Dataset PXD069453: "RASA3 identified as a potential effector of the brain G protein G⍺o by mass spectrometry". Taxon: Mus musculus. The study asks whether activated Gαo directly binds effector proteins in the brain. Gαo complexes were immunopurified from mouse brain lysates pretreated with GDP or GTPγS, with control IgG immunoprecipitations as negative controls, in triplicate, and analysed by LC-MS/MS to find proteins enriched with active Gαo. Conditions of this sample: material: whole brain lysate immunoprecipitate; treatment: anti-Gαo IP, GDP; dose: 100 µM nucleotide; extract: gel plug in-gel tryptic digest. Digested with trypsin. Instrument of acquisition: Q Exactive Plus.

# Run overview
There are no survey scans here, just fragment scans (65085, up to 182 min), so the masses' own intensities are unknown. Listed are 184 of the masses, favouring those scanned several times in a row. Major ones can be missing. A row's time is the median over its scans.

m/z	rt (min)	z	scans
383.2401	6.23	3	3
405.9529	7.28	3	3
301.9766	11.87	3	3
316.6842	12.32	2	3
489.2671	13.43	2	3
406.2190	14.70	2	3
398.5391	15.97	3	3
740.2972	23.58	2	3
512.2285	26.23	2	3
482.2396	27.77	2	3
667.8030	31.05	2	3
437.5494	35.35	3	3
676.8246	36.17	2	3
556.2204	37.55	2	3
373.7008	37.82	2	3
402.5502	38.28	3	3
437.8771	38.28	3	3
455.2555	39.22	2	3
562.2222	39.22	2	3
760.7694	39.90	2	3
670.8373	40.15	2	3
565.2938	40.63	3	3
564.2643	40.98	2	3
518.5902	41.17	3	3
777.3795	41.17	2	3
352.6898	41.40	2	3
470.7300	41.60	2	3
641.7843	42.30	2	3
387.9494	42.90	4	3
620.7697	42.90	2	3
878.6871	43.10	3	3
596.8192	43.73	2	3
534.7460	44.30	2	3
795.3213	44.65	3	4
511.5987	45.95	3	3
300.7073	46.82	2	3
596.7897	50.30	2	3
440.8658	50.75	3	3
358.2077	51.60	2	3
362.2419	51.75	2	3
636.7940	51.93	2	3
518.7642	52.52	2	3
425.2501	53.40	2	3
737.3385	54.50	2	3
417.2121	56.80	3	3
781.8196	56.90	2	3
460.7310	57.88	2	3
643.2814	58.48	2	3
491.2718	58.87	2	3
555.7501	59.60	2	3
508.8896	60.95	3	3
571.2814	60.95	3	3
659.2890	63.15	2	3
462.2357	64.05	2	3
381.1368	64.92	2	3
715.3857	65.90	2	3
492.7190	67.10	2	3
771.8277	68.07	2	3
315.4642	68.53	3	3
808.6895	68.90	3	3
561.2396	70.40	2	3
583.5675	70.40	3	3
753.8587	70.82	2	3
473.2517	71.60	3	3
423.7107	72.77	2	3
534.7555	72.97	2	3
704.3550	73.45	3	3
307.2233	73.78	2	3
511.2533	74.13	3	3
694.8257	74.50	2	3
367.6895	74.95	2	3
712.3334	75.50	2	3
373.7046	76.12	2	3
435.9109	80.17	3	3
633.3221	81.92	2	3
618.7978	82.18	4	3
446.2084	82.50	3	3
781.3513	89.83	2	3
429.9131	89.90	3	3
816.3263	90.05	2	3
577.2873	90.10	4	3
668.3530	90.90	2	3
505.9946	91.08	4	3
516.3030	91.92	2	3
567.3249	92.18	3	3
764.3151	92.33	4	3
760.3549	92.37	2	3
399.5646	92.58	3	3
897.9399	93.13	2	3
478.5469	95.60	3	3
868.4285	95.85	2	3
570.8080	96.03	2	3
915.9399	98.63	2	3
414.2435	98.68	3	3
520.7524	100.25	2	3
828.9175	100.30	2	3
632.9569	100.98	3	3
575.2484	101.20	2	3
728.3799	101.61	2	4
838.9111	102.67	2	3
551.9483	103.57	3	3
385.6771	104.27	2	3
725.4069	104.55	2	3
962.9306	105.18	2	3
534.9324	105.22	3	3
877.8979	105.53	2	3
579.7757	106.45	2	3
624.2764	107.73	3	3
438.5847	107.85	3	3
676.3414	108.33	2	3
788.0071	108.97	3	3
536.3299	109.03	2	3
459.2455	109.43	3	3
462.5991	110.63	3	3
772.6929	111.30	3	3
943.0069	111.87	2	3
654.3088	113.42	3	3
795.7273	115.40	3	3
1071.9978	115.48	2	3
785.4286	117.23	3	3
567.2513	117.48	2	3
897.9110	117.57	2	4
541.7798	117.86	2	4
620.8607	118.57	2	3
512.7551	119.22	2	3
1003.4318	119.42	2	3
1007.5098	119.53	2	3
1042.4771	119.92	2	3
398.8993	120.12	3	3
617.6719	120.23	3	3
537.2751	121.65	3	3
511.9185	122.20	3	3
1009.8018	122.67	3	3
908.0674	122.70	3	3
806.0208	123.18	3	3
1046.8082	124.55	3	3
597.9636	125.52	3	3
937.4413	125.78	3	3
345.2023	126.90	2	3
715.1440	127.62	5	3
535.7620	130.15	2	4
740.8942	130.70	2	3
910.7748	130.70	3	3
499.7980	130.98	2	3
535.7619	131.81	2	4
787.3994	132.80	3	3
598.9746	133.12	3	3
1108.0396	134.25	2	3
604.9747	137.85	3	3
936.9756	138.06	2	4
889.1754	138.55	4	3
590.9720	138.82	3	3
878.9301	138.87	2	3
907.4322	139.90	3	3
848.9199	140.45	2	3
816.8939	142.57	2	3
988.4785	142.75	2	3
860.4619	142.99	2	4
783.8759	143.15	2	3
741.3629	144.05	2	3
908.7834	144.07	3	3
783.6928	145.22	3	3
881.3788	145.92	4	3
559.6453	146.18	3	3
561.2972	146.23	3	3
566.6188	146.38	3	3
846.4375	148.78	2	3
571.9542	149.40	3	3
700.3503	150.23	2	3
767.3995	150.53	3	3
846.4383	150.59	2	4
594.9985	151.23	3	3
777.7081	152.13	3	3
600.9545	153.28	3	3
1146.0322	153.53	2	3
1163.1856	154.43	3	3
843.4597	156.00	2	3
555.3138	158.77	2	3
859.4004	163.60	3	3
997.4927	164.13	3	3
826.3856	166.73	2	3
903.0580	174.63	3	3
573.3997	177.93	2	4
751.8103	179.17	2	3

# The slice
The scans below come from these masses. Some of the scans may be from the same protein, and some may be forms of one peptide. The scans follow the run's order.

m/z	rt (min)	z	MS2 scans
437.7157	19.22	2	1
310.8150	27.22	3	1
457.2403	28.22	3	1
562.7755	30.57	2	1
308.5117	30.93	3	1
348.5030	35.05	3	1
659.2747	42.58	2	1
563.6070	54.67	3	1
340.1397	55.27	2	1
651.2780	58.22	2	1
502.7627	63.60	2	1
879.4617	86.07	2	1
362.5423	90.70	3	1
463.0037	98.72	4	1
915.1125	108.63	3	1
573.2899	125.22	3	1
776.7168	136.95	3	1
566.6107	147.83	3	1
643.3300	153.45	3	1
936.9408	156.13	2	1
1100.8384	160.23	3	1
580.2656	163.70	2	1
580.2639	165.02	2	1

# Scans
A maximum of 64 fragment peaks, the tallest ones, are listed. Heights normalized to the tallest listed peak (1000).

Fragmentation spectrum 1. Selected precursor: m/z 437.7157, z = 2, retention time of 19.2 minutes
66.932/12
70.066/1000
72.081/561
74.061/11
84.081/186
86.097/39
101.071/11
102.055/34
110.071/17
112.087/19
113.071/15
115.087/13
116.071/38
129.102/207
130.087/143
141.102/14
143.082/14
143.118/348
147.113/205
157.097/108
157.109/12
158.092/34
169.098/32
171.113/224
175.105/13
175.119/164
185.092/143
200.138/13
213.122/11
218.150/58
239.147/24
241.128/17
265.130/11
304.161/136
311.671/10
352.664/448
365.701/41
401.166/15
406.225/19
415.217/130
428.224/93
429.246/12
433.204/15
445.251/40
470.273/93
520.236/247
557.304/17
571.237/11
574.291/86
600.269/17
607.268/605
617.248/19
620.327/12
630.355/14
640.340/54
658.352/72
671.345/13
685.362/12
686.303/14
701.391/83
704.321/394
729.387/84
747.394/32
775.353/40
Fragment ions: {"70.066": "Imm-P", "72.081": "Imm-V", "102.055": "Imm-E", "112.087": "Imm-R-17", "141.102": "int. AP-28", "143.118": "a2", "157.097": "int. PS-28", "157.109": "y1-18", "158.092": "y1-17", "169.098": "int. AP", "171.113": "b2", "175.119": "y1", "185.092": "int. PS", "304.161": "y2", "352.664": "y6^2+", "401.166": "int. PSSE", "433.204": "y3", "520.236": "y4", "607.268": "y5", "686.303": "y6-18", "704.321": "y6", "775.353": "y7"}
Sequence: VAPSSEER - 99%

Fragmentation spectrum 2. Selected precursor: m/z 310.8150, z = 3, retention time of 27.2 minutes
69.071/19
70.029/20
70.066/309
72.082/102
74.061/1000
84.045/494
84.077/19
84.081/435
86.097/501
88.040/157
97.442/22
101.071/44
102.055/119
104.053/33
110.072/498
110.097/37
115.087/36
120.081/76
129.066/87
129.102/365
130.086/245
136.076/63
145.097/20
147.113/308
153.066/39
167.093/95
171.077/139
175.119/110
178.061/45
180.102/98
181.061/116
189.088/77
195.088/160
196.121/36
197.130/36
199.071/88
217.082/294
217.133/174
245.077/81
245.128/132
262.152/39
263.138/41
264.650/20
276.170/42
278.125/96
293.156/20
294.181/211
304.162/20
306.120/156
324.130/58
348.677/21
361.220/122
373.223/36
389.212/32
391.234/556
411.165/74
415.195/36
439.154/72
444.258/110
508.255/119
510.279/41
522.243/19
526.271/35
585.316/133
Fragment ions: {"70.066": "Imm-P", "74.061": "y1^2+", "84.045": "Imm-E-18", "84.081": "Imm-K-17", "88.040": "Imm-D", "102.055": "Imm-E", "110.072": "Imm-H", "120.081": "Imm-F", "129.102": "y1-18", "130.086": "y1-17", "147.113": "y1", "167.093": "int. GH-28", "189.088": "a2", "195.088": "int. GH", "196.121": "y3^2+", "199.071": "b2-18", "217.082": "b2", "217.133": "int. PF-28", "245.077": "int. DE", "245.128": "int. PF", "264.650": "y4^2+", "276.170": "y2-18", "294.181": "y2", "306.120": "int. EGH-18", "324.130": "int. EGH", "348.677": "y6-18^2+", "373.223": "y3-18", "391.234": "y3", "415.195": "y7^2+", "439.154": "int. DEGH", "510.279": "y4-18", "585.316": "y5"}
Sequence: TDEGHPFK - 95%

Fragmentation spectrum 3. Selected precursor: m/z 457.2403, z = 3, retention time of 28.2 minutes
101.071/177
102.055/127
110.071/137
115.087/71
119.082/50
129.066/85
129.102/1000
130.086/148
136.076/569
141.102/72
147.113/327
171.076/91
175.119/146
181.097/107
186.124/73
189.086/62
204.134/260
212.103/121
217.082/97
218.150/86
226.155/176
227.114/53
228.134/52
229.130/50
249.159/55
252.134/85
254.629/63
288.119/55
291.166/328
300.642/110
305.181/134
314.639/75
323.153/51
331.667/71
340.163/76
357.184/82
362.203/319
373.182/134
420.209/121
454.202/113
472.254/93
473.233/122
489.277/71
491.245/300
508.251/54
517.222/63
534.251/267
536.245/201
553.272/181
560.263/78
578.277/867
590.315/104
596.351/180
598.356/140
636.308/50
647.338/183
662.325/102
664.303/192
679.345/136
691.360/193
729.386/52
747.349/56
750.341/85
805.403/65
Fragment ions: {"101.071": "Imm-Q", "102.055": "Imm-E", "129.102": "y1-18", "130.086": "y1-17", "147.113": "y1", "186.124": "y2-18", "204.134": "y2", "226.155": "b2", "288.119": "int. SEA", "291.166": "y3", "331.667": "b6-17^2+", "340.163": "int. PNQ", "362.203": "y4", "454.202": "int. PNQN", "473.233": "y5-18", "491.245": "y5", "560.263": "y6-18", "578.277": "y6", "662.325": "b6-17", "679.345": "b6", "691.360": "y7", "805.403": "y8"}
Sequence: PKPNQNLSEASGK - 99%

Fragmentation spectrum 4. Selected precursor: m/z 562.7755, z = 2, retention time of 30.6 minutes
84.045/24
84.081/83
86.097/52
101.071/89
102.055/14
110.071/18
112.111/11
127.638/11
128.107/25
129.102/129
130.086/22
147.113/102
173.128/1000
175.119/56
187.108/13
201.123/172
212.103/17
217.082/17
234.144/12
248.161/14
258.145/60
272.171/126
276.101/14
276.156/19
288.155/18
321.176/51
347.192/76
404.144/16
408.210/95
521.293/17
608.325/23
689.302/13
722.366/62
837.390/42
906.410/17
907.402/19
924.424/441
Fragment ions: {"84.081": "Imm-K-17", "86.097": "Imm-L/I", "129.102": "y1-18", "130.086": "y1-17", "147.113": "y1", "173.128": "a2", "187.108": "int. VS", "201.123": "b2", "234.144": "y2", "288.155": "b3", "321.176": "y3", "404.144": "int. SDNS", "408.210": "y4", "521.293": "y5", "608.325": "y6", "722.366": "y7", "837.390": "y8", "906.410": "y9-18", "907.402": "y9-17", "924.424": "y9"}
Sequence: TVSDNSLSSSK - 99%

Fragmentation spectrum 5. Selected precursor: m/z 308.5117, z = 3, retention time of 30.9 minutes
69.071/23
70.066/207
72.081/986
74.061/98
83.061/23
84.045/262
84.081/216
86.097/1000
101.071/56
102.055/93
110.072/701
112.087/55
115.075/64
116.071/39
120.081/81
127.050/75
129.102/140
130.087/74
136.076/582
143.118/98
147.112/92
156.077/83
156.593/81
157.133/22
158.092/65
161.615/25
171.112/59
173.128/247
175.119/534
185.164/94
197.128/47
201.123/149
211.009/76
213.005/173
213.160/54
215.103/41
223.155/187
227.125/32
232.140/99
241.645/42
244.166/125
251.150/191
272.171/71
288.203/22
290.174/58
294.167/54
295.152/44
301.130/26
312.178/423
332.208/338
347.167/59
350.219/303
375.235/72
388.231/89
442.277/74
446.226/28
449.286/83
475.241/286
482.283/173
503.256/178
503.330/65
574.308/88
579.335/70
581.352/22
Fragment ions: {"72.081": "Imm-V", "86.097": "Imm-L/I", "110.072": "Imm-H", "112.087": "Imm-R-17", "136.076": "Imm-Y", "156.593": "y2^2+", "158.092": "y1-17", "175.119": "y1", "185.164": "int. IV-28", "213.160": "int. IV", "223.155": "a2", "251.150": "b2", "294.167": "y2-18", "295.152": "y2-17", "301.130": "int. YH", "312.178": "y2", "332.208": "b3-18", "350.219": "b3", "449.286": "b4", "475.241": "y3", "574.308": "y4"}
Sequence: HIVVYHR - 99%

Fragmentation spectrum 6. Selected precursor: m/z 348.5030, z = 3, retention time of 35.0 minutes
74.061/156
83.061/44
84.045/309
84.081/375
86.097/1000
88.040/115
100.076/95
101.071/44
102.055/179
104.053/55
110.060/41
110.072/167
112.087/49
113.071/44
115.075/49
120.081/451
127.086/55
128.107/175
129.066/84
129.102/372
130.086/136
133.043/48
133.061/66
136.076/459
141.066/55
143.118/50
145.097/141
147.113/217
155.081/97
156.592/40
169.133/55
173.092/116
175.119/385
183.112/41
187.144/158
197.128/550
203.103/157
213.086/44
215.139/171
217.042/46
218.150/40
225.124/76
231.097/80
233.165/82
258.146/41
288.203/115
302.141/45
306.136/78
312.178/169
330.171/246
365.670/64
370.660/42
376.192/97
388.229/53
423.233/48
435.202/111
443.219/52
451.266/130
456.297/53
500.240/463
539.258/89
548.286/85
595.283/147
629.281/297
Fragment ions: {"74.061": "Imm-T", "84.045": "Imm-E-18", "86.097": "Imm-L/I", "102.055": "a1", "104.053": "Imm-M", "110.072": "Imm-H", "112.087": "Imm-R-17", "156.592": "y2^2+", "175.119": "y1", "215.139": "a2", "225.124": "b2-18", "306.136": "y5-18^2+", "312.178": "y2", "365.670": "y6^2+", "435.202": "b8^2+", "443.219": "y3", "500.240": "y4", "629.281": "y5"}
Sequence: ELATEGMHR - 99%

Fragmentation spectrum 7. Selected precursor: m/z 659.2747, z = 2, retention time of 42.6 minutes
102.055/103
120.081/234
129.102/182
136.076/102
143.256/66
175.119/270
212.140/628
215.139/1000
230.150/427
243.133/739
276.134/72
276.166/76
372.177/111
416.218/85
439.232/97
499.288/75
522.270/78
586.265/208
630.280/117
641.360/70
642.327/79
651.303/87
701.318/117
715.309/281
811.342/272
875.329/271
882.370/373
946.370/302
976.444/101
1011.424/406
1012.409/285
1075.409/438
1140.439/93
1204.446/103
Fragment ions: {"102.055": "Imm-E", "136.076": "Imm-Y", "175.119": "y1", "215.139": "a2", "243.133": "b2", "276.166": "y2", "372.177": "b3", "439.232": "y3", "522.270": "y4-64", "586.265": "y4", "715.309": "y5", "811.342": "y6-64", "875.329": "y6", "946.370": "y7", "1011.424": "y8-64", "1075.409": "y8", "1204.446": "y9"}
Sequence: IEEAC[Carbamidomethyl]EM[Oxidation]YTR - 99%

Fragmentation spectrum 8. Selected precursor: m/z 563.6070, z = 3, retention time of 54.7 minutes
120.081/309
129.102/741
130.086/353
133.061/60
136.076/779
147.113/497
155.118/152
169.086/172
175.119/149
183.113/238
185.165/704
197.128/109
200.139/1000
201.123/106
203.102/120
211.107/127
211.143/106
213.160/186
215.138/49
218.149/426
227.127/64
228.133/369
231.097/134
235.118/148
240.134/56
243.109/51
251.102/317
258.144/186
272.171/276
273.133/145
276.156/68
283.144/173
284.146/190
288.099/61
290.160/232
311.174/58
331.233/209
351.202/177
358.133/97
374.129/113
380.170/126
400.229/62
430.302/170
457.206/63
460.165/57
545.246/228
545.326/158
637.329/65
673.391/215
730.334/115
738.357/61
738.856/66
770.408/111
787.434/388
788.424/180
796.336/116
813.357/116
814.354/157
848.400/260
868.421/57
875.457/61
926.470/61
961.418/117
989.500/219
Fragment ions: {"129.102": "y1-18", "130.086": "y1-17", "147.113": "y1", "200.139": "a2", "201.123": "y2-17", "211.107": "b2-17", "218.149": "y2", "228.133": "b2", "311.174": "b3-18", "331.233": "y3", "358.133": "int. NQD", "430.302": "y4", "457.206": "int. NQDV", "460.165": "int. TEDN", "545.326": "y5", "673.391": "y6", "770.408": "y7-17", "787.434": "y7"}
Sequence: NLTEDNSQNQDVIAK - 99%

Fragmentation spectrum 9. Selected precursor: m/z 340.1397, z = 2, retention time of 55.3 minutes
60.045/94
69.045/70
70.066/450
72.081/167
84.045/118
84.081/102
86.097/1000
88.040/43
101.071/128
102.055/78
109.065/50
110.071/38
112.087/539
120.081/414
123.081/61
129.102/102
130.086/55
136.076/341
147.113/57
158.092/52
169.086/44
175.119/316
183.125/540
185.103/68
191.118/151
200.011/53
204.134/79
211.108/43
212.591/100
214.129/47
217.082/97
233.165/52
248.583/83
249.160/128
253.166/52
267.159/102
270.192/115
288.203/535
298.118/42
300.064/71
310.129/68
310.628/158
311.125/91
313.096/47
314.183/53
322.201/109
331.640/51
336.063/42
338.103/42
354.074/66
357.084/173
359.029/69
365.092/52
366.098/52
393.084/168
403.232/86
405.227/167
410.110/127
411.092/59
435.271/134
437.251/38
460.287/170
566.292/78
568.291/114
Fragment ions: no assignments
Sequence: unknown

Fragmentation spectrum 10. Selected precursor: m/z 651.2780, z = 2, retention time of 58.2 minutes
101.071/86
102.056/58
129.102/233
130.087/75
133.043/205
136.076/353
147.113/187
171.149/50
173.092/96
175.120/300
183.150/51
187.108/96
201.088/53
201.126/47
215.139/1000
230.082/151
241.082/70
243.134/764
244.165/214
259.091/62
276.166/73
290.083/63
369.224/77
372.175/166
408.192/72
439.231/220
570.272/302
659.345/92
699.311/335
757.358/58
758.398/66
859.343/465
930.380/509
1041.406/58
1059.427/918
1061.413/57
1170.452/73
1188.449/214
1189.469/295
Relative to scan 7, the neutral mass is about 15.99 Da lighter. The peaks in common include scan 7's b2, b3, y1, y2 and y3. Moved by the same mass: scan 7's y4 to 570.272, y5 to 699.311, y6 to 859.343, y7 to 930.380, y8 to 1059.427.
Fragment ions: {"102.056": "Imm-E", "133.043": "Imm-C(cam)", "136.076": "Imm-Y", "173.092": "int. EA-28", "175.120": "y1", "201.088": "int. EA", "215.139": "a2", "241.082": "int. EE-18", "243.134": "b2", "259.091": "int. EE", "276.166": "y2", "290.083": "int. C[Carbamidomethyl]E", "372.175": "b3", "439.231": "y3", "570.272": "y4", "699.311": "y5", "859.343": "y6", "930.380": "y7", "1041.406": "y8-18", "1059.427": "y8", "1170.452": "y9-18", "1188.449": "y9"}
Sequence: IEEAC[Carbamidomethyl]EMYTR - 99%

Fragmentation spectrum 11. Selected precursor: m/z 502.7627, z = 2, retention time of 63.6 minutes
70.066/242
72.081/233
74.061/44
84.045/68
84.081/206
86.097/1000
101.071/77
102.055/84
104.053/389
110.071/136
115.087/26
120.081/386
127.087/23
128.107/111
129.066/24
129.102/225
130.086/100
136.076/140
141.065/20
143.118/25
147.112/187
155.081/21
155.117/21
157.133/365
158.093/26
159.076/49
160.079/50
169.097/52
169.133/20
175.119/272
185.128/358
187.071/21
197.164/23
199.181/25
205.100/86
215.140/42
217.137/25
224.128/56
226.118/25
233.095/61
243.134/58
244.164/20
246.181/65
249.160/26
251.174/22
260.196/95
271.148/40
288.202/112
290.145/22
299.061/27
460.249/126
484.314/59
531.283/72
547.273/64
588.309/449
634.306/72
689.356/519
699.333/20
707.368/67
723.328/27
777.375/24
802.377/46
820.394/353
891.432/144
Fragment ions: {"74.061": "Imm-T", "86.097": "Imm-L/I", "101.071": "int. GA-28", "104.053": "Imm-M", "129.066": "int. GA", "141.065": "int. TG-18", "157.133": "a2", "158.093": "y1-17", "159.076": "int. TG", "175.119": "y1", "185.128": "b2", "205.100": "int. MT-28", "233.095": "int. MT", "290.145": "y2", "460.249": "y4", "531.283": "y5", "588.309": "y6", "689.356": "y7", "802.377": "y8-18", "820.394": "y8", "891.432": "y9"}
Sequence: LAMTGAGIDR - 99%

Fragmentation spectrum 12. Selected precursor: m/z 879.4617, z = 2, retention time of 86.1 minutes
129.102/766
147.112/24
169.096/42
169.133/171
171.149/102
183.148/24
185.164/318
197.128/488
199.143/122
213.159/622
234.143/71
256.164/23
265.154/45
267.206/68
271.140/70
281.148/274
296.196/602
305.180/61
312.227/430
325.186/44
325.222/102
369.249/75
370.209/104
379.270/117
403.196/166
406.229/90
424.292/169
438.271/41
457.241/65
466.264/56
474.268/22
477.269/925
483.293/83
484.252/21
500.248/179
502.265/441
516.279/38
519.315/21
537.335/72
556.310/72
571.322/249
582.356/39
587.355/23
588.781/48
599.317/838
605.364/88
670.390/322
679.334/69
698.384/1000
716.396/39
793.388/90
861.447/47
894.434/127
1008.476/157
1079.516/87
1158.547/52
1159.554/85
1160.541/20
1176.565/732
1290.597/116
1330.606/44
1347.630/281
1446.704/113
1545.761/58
Fragment ions: {"129.102": "y1-18", "147.112": "y1", "185.164": "a2", "213.159": "b2", "234.143": "y2", "256.164": "int. VVG", "271.140": "int. VGN", "305.180": "y3", "312.227": "b3", "369.249": "int. IVVG", "370.209": "int. VVGN", "406.229": "y4", "519.315": "y5", "582.356": "b6", "588.781": "y11^2+", "679.334": "y6", "793.388": "y7", "894.434": "y8", "1008.476": "y9", "1079.516": "y10", "1158.547": "y11-18", "1159.554": "y11-17", "1176.565": "y11", "1290.597": "y12", "1330.606": "y13-17", "1347.630": "y13", "1446.704": "y14", "1545.761": "y15"}
Sequence: VIVVGNPANTNC[Carbamidomethyl]LTASK - 99%

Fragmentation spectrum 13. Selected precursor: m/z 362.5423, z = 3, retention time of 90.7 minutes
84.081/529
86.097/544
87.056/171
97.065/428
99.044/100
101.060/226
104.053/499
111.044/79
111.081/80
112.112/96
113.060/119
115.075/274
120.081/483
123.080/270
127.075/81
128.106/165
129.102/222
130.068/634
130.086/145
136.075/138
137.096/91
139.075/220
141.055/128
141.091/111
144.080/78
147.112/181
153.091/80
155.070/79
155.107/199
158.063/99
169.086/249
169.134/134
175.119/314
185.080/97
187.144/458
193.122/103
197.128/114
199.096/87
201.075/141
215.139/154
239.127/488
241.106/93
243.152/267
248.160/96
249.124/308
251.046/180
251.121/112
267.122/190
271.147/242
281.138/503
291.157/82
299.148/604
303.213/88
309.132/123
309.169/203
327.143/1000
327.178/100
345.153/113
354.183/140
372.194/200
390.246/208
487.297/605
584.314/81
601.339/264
Fragment ions: no assignments
Sequence: unknown

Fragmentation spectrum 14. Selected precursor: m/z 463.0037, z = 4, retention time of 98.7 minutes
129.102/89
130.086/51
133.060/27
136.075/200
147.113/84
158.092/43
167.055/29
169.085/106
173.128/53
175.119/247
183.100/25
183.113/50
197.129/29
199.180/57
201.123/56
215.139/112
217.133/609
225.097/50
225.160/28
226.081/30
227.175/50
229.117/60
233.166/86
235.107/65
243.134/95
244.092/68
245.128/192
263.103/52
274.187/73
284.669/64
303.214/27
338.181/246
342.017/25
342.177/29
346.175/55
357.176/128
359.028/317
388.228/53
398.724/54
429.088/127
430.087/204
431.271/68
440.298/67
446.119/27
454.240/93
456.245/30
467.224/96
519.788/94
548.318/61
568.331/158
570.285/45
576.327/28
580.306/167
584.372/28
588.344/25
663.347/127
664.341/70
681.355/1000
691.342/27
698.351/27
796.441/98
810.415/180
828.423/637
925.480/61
Fragment ions: {"158.092": "y1-17", "175.119": "y1", "201.123": "a2", "229.117": "b2", "284.669": "y4^2+", "303.214": "y2", "357.176": "b3", "398.724": "y6^2+", "431.271": "y3", "454.240": "y7-18^2+", "456.245": "b4", "519.788": "y8^2+", "568.331": "y4", "570.285": "b5", "576.327": "y9^2+", "698.351": "b6", "796.441": "y6", "925.480": "y7"}
Sequence: IDQVNQLLELDHQKR - 99%

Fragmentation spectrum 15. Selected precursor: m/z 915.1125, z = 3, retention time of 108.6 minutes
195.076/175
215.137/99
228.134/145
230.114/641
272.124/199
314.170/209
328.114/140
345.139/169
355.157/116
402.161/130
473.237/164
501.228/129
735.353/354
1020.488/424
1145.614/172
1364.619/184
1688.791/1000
Fragment ions: {"228.134": "int. LN", "230.114": "b2", "272.124": "int. DGV", "314.170": "int. ALE", "328.114": "b3-17", "345.139": "b3", "402.161": "b4", "473.237": "y8-18^2+", "501.228": "b5", "735.353": "y6", "1020.488": "y9", "1364.619": "y12", "1688.791": "y15"}
Sequence: TQDGVALEIQPLNSQEGLDSEDKEK - 90%

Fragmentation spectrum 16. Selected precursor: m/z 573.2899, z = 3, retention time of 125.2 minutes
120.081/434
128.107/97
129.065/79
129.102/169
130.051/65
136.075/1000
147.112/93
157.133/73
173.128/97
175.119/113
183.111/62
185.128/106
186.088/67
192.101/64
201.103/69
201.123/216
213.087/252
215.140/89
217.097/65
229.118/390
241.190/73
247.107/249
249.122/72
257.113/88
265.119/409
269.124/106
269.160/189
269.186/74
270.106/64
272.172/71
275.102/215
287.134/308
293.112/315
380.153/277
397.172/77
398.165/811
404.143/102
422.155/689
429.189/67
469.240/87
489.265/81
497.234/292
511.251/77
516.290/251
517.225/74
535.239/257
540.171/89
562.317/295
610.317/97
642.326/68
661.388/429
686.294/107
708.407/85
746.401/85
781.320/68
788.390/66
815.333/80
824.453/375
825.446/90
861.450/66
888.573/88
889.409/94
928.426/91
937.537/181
Fragment ions: {"129.102": "y1-18", "136.075": "Imm-Y", "147.112": "y1", "247.107": "b2-18", "265.119": "b2", "540.171": "b4", "562.317": "y5", "661.388": "y6", "781.320": "b6", "824.453": "y7", "937.537": "y8"}
Sequence: YTDC[Carbamidomethyl]LQLYVNSTLK - 99%

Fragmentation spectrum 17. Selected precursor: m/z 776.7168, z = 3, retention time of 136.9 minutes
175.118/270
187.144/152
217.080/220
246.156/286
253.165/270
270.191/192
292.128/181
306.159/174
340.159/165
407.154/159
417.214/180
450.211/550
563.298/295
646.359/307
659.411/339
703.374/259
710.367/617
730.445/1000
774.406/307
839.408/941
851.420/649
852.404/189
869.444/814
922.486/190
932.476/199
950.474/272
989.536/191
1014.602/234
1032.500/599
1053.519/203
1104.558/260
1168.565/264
Fragment ions: {"175.118": "y1", "217.080": "int. DT", "253.165": "b2-17", "270.191": "b2", "292.128": "int. YQ", "407.154": "int. YQD", "450.211": "y4", "563.298": "y5", "710.367": "y6", "839.408": "y7", "851.420": "b8-18", "852.404": "b8-17", "869.444": "b8", "989.536": "y9-64", "1032.500": "b9", "1053.519": "y9", "1104.558": "y10-64", "1168.565": "y10"}
Sequence: LRPDVNSSYQDTLEFLM[Oxidation]AGR - 99%

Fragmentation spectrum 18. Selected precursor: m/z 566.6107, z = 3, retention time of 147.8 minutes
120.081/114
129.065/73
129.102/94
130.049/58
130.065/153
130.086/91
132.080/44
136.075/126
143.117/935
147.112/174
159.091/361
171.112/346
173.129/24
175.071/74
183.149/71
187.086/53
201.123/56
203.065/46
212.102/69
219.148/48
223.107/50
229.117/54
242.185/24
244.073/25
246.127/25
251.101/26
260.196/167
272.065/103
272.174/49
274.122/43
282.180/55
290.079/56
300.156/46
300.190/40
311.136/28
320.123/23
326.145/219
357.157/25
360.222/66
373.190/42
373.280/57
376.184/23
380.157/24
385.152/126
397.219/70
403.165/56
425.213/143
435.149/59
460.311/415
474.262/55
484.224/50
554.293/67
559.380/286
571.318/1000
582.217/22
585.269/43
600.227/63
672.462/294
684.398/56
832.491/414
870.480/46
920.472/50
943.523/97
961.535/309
Fragment ions: no assignments
Sequence: no reliable match

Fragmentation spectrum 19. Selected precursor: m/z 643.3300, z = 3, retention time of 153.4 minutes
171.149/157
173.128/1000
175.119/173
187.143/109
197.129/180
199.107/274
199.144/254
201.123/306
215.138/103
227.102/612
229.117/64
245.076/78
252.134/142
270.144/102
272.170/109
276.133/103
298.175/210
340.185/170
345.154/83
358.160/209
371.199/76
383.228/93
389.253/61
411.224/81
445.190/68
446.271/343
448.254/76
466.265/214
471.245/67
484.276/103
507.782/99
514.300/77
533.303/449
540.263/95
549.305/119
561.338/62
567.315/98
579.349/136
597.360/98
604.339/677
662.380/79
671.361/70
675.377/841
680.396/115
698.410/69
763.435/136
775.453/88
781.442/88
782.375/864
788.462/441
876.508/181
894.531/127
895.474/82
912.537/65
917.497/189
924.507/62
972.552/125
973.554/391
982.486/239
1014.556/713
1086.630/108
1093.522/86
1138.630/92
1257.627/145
Fragment ions: {"173.128": "a2", "201.123": "b2", "298.175": "int. SLP", "340.185": "int. LPE", "358.160": "int. LED", "371.199": "y3", "445.190": "b4", "471.245": "int. LEDL", "540.263": "b5-18", "671.361": "b6", "782.375": "y7", "895.474": "y8", "982.486": "y9", "1093.522": "y10-17", "1257.627": "y11"}
Sequence: SLEDLIFQSLPENASHK - 90%

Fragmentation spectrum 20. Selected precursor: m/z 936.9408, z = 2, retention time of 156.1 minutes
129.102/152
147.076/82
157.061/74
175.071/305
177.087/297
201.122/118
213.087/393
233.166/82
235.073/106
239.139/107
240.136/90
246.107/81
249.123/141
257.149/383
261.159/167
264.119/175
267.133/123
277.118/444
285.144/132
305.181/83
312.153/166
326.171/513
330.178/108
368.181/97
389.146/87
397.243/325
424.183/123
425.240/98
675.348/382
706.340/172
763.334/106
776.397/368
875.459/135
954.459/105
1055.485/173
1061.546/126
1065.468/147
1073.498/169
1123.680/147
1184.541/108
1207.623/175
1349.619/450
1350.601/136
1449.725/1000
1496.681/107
Fragment ions: {"177.087": "y2", "246.107": "y3-18", "257.149": "a2", "264.119": "y3", "267.133": "b2-18", "285.144": "b2", "368.181": "b3-18", "424.183": "int. FEF", "954.459": "y9-18", "1055.485": "b9-18", "1073.498": "b9", "1349.619": "b11", "1496.681": "b12"}
Sequence: [Acetyl]-ELTEEKETAFEFLSSA - 35%

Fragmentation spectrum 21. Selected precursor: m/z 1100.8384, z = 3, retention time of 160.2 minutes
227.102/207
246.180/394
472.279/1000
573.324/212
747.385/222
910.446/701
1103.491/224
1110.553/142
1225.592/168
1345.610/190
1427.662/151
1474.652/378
Fragment ions: {"227.102": "int. PE", "246.180": "y2", "472.279": "y4", "573.324": "y5", "747.385": "y7", "910.446": "y8", "1103.491": "b10", "1110.553": "y10", "1225.592": "y11", "1345.610": "b12", "1474.652": "b13"}
Sequence: IGFPETAEEELEEIASENSDSIYSSTPEVK - 90%

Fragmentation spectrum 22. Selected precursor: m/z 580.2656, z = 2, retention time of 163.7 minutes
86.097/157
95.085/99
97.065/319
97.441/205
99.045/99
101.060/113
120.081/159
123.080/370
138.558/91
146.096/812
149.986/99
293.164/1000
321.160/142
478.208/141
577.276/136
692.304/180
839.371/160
Fragment ions: {"86.097": "Imm-L/I", "120.081": "Imm-F", "577.276": "y4"}
Sequence: SSFNFEC[Carbamidomethyl]LR - 60%

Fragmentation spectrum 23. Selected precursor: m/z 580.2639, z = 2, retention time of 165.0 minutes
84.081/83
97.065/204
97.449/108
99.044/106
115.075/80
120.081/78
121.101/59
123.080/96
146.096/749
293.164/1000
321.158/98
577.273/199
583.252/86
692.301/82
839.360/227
Fragment ions: {"120.081": "Imm-F", "577.273": "y4", "583.252": "b5"}
Sequence: SSFNFEC[Carbamidomethyl]LR - 60%

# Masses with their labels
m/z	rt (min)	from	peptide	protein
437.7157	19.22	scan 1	VAPSSEER	Acot9 (or a close relative)
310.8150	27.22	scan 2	TDEGHPFK	Rtn1
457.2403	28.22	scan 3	PKPNQNLSEASGK	Synpo
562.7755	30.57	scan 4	TVSDNSLSSSK	Fnbp1
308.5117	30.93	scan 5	HIVVYHR	Cpt1a
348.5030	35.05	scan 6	ELATEGMHR	Lars1
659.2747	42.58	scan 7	IEEAC[Carbamidomethyl]EM[Oxidation]YTR	Napb
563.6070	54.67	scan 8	NLTEDNSQNQDVIAK	Atxn10
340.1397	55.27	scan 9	unknown	-
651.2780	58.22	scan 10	IEEAC[Carbamidomethyl]EMYTR	Napb
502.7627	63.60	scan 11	LAMTGAGIDR	Cpt1a (or a close relative)
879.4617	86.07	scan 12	VIVVGNPANTNC[Carbamidomethyl]LTASK	Mdh1
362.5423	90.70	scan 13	unknown	-
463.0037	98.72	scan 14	IDQVNQLLELDHQKR	Cops2
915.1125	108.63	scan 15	TQDGVALEIQPLNSQEGLDSEDKEK	Atp2b4
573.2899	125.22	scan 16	YTDC[Carbamidomethyl]LQLYVNSTLK	Rtn1
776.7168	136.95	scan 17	LRPDVNSSYQDTLEFLM[Oxidation]AGR	Farp1
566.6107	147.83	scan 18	unknown	-
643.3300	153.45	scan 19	SLEDLIFQSLPENASHK	Ate1
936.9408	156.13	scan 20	[Acetyl]-ELTEEKETAFEFLSSA (only a guess)	Mdh1, if the peptide is right
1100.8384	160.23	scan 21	IGFPETAEEELEEIASENSDSIYSSTPEVK	Strap
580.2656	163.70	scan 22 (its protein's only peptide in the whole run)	SSFNFEC[Carbamidomethyl]LR (uncertain)	Cacna1d, if the peptide is right (rests on one peptide)
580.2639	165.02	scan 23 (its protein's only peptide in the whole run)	SSFNFEC[Carbamidomethyl]LR (uncertain)	Cacna1d, if the peptide is right (rests on one peptide)

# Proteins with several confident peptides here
- Scans 2 and 16: 2 peptides of Reticulon-1 (Rtn1, Q8K0T0). These scans cover residues 655-662 and 679-692 of its 780 residues.
- Scans 5 and 11: 2 peptides of Carnitine O-palmitoyltransferase 1, liver isoform (Cpt1a, P97742). These scans cover residues 333-339 and 646-655 of its 773 residues. 1 of the peptides could also come from a close relative.